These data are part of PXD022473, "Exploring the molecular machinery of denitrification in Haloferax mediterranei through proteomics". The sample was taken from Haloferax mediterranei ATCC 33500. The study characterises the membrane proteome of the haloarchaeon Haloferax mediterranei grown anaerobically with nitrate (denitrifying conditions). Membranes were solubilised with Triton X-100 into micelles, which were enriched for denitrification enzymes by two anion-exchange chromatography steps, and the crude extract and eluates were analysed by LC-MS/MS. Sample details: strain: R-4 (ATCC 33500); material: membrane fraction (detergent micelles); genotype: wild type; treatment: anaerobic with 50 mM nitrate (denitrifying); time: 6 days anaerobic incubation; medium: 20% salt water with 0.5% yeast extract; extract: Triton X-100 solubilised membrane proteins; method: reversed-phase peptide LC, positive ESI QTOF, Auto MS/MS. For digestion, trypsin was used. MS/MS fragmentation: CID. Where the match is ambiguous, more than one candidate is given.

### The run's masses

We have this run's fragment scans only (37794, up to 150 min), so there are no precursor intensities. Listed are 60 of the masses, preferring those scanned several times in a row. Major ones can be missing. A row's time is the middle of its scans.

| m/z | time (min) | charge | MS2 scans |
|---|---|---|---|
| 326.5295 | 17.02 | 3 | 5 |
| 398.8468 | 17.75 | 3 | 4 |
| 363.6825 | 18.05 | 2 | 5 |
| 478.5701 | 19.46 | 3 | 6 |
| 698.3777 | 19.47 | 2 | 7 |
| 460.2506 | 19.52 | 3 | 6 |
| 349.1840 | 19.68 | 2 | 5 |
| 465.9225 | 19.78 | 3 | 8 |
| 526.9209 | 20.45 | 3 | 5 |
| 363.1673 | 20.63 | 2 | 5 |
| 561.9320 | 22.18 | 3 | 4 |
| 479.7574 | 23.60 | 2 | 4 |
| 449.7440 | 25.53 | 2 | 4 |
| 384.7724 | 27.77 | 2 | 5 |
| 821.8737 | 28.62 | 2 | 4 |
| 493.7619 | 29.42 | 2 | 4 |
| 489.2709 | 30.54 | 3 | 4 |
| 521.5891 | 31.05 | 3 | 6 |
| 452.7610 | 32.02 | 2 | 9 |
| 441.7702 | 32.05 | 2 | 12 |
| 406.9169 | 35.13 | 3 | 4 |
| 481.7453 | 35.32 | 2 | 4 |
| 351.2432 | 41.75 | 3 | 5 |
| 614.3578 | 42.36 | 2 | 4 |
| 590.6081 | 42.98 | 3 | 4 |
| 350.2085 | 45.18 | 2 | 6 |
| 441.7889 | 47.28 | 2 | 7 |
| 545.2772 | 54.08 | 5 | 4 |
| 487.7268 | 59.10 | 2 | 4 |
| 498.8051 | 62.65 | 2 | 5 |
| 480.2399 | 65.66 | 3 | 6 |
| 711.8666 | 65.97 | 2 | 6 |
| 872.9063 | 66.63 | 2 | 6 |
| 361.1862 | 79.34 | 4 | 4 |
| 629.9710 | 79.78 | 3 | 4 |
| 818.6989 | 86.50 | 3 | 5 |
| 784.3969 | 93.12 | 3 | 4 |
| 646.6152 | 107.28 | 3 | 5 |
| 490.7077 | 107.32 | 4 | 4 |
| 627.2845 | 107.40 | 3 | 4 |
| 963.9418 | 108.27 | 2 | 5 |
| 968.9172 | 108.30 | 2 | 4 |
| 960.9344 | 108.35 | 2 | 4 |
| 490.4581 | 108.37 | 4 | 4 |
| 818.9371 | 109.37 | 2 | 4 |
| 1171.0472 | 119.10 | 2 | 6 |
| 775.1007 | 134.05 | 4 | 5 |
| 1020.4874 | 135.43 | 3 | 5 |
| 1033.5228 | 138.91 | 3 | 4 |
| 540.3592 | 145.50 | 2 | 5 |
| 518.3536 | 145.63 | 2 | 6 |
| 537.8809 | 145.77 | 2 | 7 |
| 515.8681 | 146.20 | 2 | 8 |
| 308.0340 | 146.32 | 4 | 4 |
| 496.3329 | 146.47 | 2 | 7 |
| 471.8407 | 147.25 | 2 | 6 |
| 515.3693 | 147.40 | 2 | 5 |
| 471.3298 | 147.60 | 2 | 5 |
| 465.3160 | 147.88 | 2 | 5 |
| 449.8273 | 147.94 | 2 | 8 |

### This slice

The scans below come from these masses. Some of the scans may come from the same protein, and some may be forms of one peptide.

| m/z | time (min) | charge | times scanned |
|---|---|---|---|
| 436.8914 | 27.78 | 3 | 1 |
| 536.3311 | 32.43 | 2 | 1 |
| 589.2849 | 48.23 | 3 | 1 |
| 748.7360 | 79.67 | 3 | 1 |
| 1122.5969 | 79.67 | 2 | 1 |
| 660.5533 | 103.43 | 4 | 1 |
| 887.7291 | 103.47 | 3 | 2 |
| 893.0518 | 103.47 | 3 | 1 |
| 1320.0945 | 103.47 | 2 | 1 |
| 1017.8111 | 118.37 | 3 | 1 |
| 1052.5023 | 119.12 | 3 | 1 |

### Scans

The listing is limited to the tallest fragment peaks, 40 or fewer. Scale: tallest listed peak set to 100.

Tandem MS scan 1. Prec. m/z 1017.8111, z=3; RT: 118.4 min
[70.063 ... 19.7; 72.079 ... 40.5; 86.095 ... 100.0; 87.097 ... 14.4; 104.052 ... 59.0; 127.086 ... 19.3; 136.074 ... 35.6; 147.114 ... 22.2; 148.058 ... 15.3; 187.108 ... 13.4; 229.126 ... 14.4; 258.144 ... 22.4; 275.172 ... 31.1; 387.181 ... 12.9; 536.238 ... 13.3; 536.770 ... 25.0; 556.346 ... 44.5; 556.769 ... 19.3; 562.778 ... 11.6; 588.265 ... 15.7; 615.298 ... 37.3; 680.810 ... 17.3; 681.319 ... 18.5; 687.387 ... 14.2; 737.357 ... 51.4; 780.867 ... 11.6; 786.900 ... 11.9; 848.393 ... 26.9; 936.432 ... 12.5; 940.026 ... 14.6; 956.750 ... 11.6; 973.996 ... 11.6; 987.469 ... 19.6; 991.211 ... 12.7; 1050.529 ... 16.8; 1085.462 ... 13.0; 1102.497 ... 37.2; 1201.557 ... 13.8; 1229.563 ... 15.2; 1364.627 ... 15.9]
Assignment: unidentified

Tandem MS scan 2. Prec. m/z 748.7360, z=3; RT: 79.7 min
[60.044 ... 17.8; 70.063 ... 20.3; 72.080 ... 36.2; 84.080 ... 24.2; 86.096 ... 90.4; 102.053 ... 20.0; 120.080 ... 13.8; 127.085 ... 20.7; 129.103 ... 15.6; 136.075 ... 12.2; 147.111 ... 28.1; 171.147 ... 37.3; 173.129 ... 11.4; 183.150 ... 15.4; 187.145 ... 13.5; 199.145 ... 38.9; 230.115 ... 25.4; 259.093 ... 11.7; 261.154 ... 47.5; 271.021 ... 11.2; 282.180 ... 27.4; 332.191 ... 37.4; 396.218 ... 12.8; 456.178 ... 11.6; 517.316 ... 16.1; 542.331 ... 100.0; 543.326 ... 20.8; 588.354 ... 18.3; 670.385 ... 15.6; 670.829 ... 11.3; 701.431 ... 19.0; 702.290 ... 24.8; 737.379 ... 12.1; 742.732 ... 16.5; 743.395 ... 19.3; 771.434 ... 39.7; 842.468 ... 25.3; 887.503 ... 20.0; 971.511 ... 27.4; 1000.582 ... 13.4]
Assignment: VVFK[+43.0058]ALGEIGSEEATQPIANK (probable)
Source protein: HEAT repeat domain-containing protein (HFX_1018, I3R3C6)
What each peak is: 147.111 (y1 +K) | 261.154 (y2 +N) | 332.191 (y3 +A) | 542.331 (y5 +PI) | 670.385 (y6 +Q) | 771.434 (y7 +T) | 842.468 (y8 +A) | 971.511 (y9 +E) | 199.145 (b2 +VV) | 517.316 (b4 +FK[+43.0058]) | 588.354 (b5 +A) | 701.431 (b6 +L) | 887.503 (b8 +GE) | 1000.582 (b9 +I) | 737.379 (b14²⁺) | 129.103 (y1-H2O) | 670.829 (y13-NH3²⁺) | 171.147 (a2) | 742.732 (p-H2O³⁺) | 230.115 (internal TQ) | 259.093 (internal EE) | 282.180 (internal PIA) | 60.044 (Imm-S) | 70.063 (Imm-P) | 72.080 (Imm-V) | 84.080 (Imm-K-NH3) | 86.096 (Imm-L/I) | 120.080 (Imm-F)

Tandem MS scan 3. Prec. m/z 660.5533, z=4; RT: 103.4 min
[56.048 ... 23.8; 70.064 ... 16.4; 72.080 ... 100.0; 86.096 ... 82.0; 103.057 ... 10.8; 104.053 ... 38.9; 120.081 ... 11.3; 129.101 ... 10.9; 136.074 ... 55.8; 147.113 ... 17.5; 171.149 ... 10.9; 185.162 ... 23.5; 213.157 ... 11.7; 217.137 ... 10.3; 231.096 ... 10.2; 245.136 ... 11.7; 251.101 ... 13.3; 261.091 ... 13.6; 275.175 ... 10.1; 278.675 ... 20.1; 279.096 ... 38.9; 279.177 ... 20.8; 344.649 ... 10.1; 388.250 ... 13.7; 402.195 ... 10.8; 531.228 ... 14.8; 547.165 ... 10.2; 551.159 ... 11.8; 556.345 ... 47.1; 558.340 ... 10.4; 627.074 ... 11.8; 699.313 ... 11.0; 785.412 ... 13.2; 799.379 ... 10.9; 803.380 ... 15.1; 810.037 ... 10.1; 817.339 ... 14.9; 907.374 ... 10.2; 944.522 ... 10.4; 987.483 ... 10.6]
Assignment: MAAEEGVEMLVDYVDSDNDPALQK (probable)
Source protein: HEAT repeat domain-containing protein (HFX_1018, I3R3C6)
What each peak is: 147.113 (y1 +K) | 275.175 (y2 +Q) | 388.250 (y3 +L) | 556.345 (y5 +PA) | 278.675 (y5²⁺) | 785.412 (y7 +ND) | 987.483 (y9 +SD) | 817.339 (b8) | 129.101 (y1-H2O) | 213.157 (internal LV) | 251.101 (internal DY-CO) | 261.091 (internal EM) | 279.096 (internal DY) | 70.064 (Imm-P) | 72.080 (Imm-V) | 86.096 (Imm-L/I) | 104.053 (Imm-M) | 136.074 (Imm-Y)

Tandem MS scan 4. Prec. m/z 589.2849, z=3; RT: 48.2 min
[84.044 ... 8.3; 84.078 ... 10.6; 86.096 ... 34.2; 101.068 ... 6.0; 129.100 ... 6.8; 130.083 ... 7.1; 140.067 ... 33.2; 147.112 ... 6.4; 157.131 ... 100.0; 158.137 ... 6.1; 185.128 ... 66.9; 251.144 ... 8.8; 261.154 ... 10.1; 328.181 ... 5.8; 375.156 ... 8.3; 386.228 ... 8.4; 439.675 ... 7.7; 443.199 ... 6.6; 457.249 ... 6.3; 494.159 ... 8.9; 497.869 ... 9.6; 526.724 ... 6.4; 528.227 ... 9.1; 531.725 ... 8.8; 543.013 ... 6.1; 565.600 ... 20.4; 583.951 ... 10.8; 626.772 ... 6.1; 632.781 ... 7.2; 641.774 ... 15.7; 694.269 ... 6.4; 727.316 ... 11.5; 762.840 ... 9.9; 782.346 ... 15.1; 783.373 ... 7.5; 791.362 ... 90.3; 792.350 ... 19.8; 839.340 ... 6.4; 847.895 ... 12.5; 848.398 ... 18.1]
Assignment: ALGEIGSEEATQPIANK with a calcium ion in place of two protons (+37.947 Da) (unlocalised) (uncertain)
Source protein: HEAT repeat domain-containing protein (HFX_1018, I3R3C6), if the peptide is right
What each peak is: 147.112 (y1 +K) | 261.154 (y2 +N) | 641.774 (y12²⁺) | 762.840 (y14²⁺ +EI) | 791.362 (y15²⁺ +G) | 847.895 (y16²⁺ +L) | 565.600 (y16³⁺) | 185.128 (b2 +AL) | 129.100 (y1-H2O) | 632.781 (y12-H2O²⁺) | 782.346 (y15-H2O²⁺) | 157.131 (a2) | 84.044 (Imm-E-H2O) | 86.096 (Imm-L/I) | 158.137 (a2 isotope) | 848.398 (y16²⁺ isotope)

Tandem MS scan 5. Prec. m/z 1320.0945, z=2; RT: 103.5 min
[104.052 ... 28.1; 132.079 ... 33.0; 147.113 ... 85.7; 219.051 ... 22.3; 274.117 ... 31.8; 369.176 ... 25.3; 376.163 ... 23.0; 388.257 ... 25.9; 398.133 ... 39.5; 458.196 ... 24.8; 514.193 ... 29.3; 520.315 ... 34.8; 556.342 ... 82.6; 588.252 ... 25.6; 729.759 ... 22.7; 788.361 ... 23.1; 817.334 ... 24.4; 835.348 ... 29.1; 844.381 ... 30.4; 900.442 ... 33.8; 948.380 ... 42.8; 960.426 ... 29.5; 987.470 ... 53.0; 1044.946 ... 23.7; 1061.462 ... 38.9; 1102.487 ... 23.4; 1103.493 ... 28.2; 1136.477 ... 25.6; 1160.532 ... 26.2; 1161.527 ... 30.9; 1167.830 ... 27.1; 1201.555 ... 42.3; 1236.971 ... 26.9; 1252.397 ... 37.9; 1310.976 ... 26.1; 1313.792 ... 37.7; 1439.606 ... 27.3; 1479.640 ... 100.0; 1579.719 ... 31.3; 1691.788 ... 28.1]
Same neutral mass as scan 3, at another charge and at about the same time. Recurring here: scan 3's b8, y1, y3, y5 and y9.
Assignment: MAAEEGVEMLVDYVDSDNDPALQK (secure)
Source protein: HEAT repeat domain-containing protein (HFX_1018, I3R3C6)
What each peak is: 147.113 (y1 +K) | 388.257 (y3 +LQ) | 556.342 (y5 +PA) | 900.442 (y8 +DND) | 987.470 (y9 +S) | 1102.487 (y10 +D) | 1201.555 (y11 +V) | 1479.640 (y13 +DY) | 1691.788 (y15 +LV) | 274.117 (b3 +MAA) | 817.334 (b8) | 948.380 (b9 +M) | 1061.462 (b10 +L) | 1160.532 (b11 +V) | 514.193 (b5-H2O) | 104.052 (Imm-M) | 1103.493 (y10 isotope) | 1161.527 (b11 isotope)

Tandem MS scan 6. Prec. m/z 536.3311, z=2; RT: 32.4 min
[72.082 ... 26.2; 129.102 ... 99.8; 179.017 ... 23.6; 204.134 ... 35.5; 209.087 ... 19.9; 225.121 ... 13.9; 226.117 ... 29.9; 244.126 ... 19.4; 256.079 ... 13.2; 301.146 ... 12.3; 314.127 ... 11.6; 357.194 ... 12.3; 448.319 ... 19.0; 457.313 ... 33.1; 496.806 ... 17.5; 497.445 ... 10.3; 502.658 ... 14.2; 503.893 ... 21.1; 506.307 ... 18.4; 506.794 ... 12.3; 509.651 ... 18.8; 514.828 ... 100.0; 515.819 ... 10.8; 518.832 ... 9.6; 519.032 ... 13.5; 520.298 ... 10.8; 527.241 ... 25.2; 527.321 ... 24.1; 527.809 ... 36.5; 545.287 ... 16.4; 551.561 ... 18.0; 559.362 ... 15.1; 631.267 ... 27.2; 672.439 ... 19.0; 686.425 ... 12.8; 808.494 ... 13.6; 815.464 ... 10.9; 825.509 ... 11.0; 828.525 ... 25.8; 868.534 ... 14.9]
Assignment: DKGVIK[+43.0058]AIGK (probable)
Source protein: HEAT repeat domain-containing protein (HFX_1018, I3R3C6)
What each peak is: 204.134 (y2 +GK) | 559.362 (y5 +K[+43.0058]AI) | 672.439 (y6 +I) | 828.525 (y8 +GV) | 244.126 (b2 +DK) | 301.146 (b3 +G) | 868.534 (b8) | 129.102 (y1-H2O) | 226.117 (b2-H2O) | 527.321 (p-H2O²⁺) | 527.809 (p-NH3²⁺) | 72.082 (Imm-V)

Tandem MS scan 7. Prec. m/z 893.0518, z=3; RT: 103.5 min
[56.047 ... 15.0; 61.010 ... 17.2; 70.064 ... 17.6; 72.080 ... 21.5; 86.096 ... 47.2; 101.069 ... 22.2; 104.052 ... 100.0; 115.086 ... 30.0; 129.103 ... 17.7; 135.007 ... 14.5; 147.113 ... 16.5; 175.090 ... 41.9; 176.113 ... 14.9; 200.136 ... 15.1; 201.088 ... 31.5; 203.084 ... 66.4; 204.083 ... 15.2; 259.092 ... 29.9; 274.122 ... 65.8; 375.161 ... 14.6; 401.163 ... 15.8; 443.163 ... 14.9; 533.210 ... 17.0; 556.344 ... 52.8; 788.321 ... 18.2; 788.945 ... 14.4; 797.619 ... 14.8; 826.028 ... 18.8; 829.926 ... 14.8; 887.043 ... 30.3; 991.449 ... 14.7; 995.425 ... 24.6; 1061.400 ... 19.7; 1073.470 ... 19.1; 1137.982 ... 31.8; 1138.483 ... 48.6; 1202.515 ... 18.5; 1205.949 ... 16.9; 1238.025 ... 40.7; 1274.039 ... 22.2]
Assignment: MAAEEGVEMLVDYVDSDNDPALQK with a calcium ion in place of two protons (+37.947 Da) (unlocalised) (uncertain)
Source protein: HEAT repeat domain-containing protein (HFX_1018, I3R3C6), if the peptide is right
What each peak is: 147.113 (y1 +K) | 556.344 (y5) | 995.425 (y17²⁺) | 1073.470 (y19²⁺ +GV) | 1137.982 (y20²⁺ +E) | 1202.515 (y21²⁺ +E) | 1238.025 (y22²⁺ +A) | 203.084 (b2 +MA) | 274.122 (b3 +A) | 129.103 (y1-H2O) | 175.090 (a2) | 887.043 (p-H2O³⁺) | 201.088 (internal AE) | 259.092 (internal EE) | 70.064 (Imm-P) | 72.080 (Imm-V) | 86.096 (Imm-L/I) | 104.052 (Imm-M) | 1138.483 (y20²⁺ isotope)

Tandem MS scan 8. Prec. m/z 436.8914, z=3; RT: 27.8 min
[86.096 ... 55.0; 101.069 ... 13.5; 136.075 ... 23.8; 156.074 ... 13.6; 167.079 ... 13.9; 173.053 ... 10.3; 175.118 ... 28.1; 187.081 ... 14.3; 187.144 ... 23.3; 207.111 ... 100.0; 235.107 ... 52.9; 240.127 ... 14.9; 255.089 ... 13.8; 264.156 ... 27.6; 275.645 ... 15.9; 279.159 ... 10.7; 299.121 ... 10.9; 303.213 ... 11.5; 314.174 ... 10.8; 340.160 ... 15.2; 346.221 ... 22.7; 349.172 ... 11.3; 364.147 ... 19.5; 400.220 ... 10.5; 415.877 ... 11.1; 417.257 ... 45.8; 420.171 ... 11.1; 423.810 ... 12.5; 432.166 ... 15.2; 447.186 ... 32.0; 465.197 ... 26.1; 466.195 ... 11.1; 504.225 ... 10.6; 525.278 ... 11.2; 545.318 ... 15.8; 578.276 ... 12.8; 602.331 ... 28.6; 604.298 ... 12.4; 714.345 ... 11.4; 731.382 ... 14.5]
Assignment: AYETIEGQAK[+43.0058]R (probable)
Source protein: HEAT repeat domain-containing protein (HFX_1018, I3R3C6)
What each peak is: 175.118 (y1 +R) | 346.221 (y2 +K[+43.0058]) | 417.257 (y3 +A) | 545.318 (y4 +Q) | 602.331 (y5 +G) | 731.382 (y6 +E) | 235.107 (b2 +AY) | 364.147 (b3 +E) | 465.197 (b4 +T) | 578.276 (b5 +I) | 714.345 (y6-NH3) | 447.186 (b4-H2O) | 207.111 (a2) | 86.096 (Imm-L/I) | 101.069 (Imm-Q) | 136.075 (Imm-Y)

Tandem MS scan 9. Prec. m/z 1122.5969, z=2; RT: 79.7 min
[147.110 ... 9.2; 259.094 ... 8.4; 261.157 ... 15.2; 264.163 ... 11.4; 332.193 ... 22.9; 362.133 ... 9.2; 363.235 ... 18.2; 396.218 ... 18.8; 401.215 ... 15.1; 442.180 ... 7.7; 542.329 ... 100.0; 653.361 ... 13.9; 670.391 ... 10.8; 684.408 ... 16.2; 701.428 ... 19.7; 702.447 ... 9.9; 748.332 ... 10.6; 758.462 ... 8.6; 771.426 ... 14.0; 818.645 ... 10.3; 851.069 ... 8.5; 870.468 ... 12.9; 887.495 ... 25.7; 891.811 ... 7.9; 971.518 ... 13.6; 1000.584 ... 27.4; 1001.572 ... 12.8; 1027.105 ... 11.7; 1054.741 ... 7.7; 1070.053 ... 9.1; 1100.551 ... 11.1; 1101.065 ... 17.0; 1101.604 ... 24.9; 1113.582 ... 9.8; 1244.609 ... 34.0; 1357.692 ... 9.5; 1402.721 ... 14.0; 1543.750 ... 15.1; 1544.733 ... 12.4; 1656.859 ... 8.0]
Same neutral mass as scan 2, in a different charge state and at about the same time. A modification may sit on another residue here, which would move the fragments between the two sites. Recurring here: scan 2's b8, b9, y2, y3, y5, y6, y7 and y9.
Assignment: [+43.0058]-VVFKALGEIGSEEATQPIANK (probable)
Source protein: HEAT repeat domain-containing protein (HFX_1018, I3R3C6)
What each peak is: 261.157 (y2 +NK) | 332.193 (y3 +A) | 542.329 (y5 +PI) | 670.391 (y6 +Q) | 771.426 (y7 +T) | 971.518 (y9 +EA) | 1100.551 (y10 +E) | 1244.609 (y12 +GS) | 1357.692 (y13 +I) | 1543.750 (y15 +GE) | 1656.859 (y16 +L) | 701.428 (b6) | 758.462 (b7 +G) | 887.495 (b8 +E) | 1000.584 (b9 +I) | 1402.721 (b13) | 653.361 (y6-NH3) | 684.408 (b6-NH3) | 870.468 (b8-NH3) | 1113.582 (p-H2O²⁺) | 259.094 (internal EE)

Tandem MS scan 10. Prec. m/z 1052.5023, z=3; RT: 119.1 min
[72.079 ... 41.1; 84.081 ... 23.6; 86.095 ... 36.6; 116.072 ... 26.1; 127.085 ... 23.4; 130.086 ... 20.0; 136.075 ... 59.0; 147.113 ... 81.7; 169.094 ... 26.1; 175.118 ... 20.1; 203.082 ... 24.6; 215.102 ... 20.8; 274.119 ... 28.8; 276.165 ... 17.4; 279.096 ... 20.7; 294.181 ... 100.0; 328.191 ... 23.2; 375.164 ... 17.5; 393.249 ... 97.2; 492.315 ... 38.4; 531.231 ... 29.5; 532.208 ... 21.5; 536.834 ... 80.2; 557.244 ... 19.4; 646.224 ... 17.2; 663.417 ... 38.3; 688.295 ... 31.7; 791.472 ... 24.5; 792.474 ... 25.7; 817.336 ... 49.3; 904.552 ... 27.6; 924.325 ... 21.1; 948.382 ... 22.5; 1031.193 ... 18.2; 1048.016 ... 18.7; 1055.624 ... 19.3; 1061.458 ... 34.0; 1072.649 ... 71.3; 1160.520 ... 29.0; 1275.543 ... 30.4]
Compared with scan 3, this peptide measures about 516.30 Da heavier. The peaks in common include that scan's b8 and y1. Moved by the same mass, divided by the ion's charge: scan 3's y2 to 791.472 (y6 here), y3 to 904.552 (y7 here), y5 to 1072.649 (y9 here), y5²⁺ to 536.834 (y9²⁺ here).
Assignment: MAAEEGVEMLVDYVDSDNDPALQK[+43.0058]VVFK (probable)
Source protein: HEAT repeat domain-containing protein (HFX_1018, I3R3C6)
What each peak is: 147.113 (y1 +K) | 294.181 (y2 +F) | 393.249 (y3 +V) | 492.315 (y4 +V) | 663.417 (y5 +K[+43.0058]) | 791.472 (y6 +Q) | 904.552 (y7 +L) | 1072.649 (y9 +PA) | 536.834 (y9²⁺) | 1048.016 (y18²⁺) | 203.082 (b2 +MA) | 274.119 (b3 +A) | 532.208 (b5 +EE) | 688.295 (b7 +GV) | 817.336 (b8 +E) | 948.382 (b9 +M) | 1061.458 (b10 +L) | 1160.520 (b11 +V) | 1275.543 (b12 +D) | 130.086 (y1-NH3) | 1055.624 (y9-NH3) | 215.102 (internal VD) | 279.096 (internal DY) | 72.079 (Imm-V) | 84.081 (Imm-K-NH3) | 86.095 (Imm-L/I) | 136.075 (Imm-Y)

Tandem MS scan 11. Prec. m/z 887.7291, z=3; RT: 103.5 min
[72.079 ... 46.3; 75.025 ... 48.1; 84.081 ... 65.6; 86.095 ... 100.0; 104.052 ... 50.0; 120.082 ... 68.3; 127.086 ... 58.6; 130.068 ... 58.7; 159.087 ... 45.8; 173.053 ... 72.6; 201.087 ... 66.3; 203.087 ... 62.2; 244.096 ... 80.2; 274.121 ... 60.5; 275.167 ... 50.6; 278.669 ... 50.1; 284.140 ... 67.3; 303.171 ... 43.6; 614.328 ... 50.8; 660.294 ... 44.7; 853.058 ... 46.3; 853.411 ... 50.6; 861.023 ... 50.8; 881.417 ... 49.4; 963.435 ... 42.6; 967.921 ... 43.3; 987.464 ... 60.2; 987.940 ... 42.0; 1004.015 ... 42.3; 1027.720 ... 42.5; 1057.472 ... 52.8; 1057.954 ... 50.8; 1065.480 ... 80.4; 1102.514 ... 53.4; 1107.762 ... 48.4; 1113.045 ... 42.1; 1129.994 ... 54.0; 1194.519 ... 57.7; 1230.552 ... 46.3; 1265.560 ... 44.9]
Assignment: MAAEEGVEMLVDYVDSDNDPALQK with a sodium ion in place of a proton (+21.982 Da); the site is not settled (uncertain)
Source protein: HEAT repeat domain-containing protein (HFX_1018, I3R3C6), if the peptide is right
What each peak is: 275.167 (y2 +QK) | 278.669 (y5²⁺ +PAL) | 987.464 (y9) | 1102.514 (y10 +D) | 1065.480 (y19²⁺) | 1129.994 (y20²⁺ +E) | 1194.519 (y21²⁺ +E) | 1265.560 (y23²⁺ +AA) | 203.087 (b2 +MA) | 274.121 (b3 +A) | 72.079 (Imm-V) | 84.081 (Imm-K-NH3) | 86.095 (Imm-L/I) | 104.052 (Imm-M)

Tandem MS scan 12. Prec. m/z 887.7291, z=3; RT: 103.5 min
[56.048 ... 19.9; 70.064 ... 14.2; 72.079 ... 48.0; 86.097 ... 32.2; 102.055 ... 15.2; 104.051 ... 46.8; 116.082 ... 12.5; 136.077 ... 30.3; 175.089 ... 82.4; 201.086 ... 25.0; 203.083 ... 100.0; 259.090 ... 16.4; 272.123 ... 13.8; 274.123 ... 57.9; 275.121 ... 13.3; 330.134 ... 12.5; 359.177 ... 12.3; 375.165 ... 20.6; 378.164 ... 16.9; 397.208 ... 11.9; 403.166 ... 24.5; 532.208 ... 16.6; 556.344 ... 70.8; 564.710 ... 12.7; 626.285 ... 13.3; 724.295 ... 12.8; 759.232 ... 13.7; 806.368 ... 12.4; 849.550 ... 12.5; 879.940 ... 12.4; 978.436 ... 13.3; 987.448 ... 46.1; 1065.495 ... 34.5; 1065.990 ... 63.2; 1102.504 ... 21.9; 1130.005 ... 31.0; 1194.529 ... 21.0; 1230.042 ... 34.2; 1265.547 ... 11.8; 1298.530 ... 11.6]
Assignment: MAAEEGVEMLVDYVDSDNDPALQK with a sodium ion in place of a proton (+21.982 Da); the site is not settled (uncertain)
Source protein: HEAT repeat domain-containing protein (HFX_1018, I3R3C6), if the peptide is right
What each peak is: 556.344 (y5) | 1102.504 (y10) | 987.448 (y17²⁺) | 1065.495 (y19²⁺ +GV) | 1130.005 (y20²⁺ +E) | 1194.529 (y21²⁺ +E) | 1230.042 (y22²⁺ +A) | 1265.547 (y23²⁺ +A) | 203.083 (b2 +MA) | 274.123 (b3 +A) | 403.166 (b4 +E) | 532.208 (b5 +E) | 978.436 (y17-H2O²⁺) | 175.089 (a2) | 201.086 (internal AE) | 272.123 (internal AAE) | 378.164 (internal YVD) | 397.208 (internal DPAL) | 70.064 (Imm-P) | 72.079 (Imm-V) | 86.097 (Imm-L/I) | 102.055 (Imm-E) | 104.051 (Imm-M) | 136.077 (Imm-Y) | 1065.990 (y19²⁺ isotope)

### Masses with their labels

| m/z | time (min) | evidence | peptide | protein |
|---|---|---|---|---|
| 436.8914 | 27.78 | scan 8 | AYETIEGQAK[+43.0058]R | HEAT repeat domain-containing protein (I3R3C6) |
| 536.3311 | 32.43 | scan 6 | DKGVIK[+43.0058]AIGK | HEAT repeat domain-containing protein (I3R3C6) |
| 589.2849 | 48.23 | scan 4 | ALGEIGSEEATQPIANK + a calcium ion in place of two protons (+37.947 Da) (site open) (only a guess) | HEAT repeat domain-containing protein (I3R3C6), if the peptide is right |
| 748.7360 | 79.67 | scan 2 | VVFK[+43.0058]ALGEIGSEEATQPIANK | HEAT repeat domain-containing protein (I3R3C6) |
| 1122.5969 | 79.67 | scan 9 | [+43.0058]-VVFKALGEIGSEEATQPIANK | HEAT repeat domain-containing protein (I3R3C6) |
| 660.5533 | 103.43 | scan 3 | MAAEEGVEMLVDYVDSDNDPALQK | HEAT repeat domain-containing protein (I3R3C6) |
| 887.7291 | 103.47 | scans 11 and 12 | MAAEEGVEMLVDYVDSDNDPALQK, carrying a sodium ion in place of a proton (+21.982 Da) at an undetermined site (only a guess) | HEAT repeat domain-containing protein (I3R3C6), if the peptide is right |
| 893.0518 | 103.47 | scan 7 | MAAEEGVEMLVDYVDSDNDPALQK plus a calcium ion in place of two protons (+37.947 Da), site not determined (only a guess) | HEAT repeat domain-containing protein (I3R3C6), if the peptide is right |
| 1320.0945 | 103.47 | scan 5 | MAAEEGVEMLVDYVDSDNDPALQK | HEAT repeat domain-containing protein (I3R3C6) |
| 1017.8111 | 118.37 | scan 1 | unknown | - |
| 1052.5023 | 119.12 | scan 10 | MAAEEGVEMLVDYVDSDNDPALQK[+43.0058]VVFK | HEAT repeat domain-containing protein (I3R3C6) |

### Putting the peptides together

- Scans 2, 3, 5, 6, 8, 9 and 10: 5 peptides of HEAT repeat domain-containing protein (HFX_1018, I3R3C6). These scans cover residues 261-271 and 273-327 of its 420 residues. Scans 4, 7, 11 and 12 may belong here too.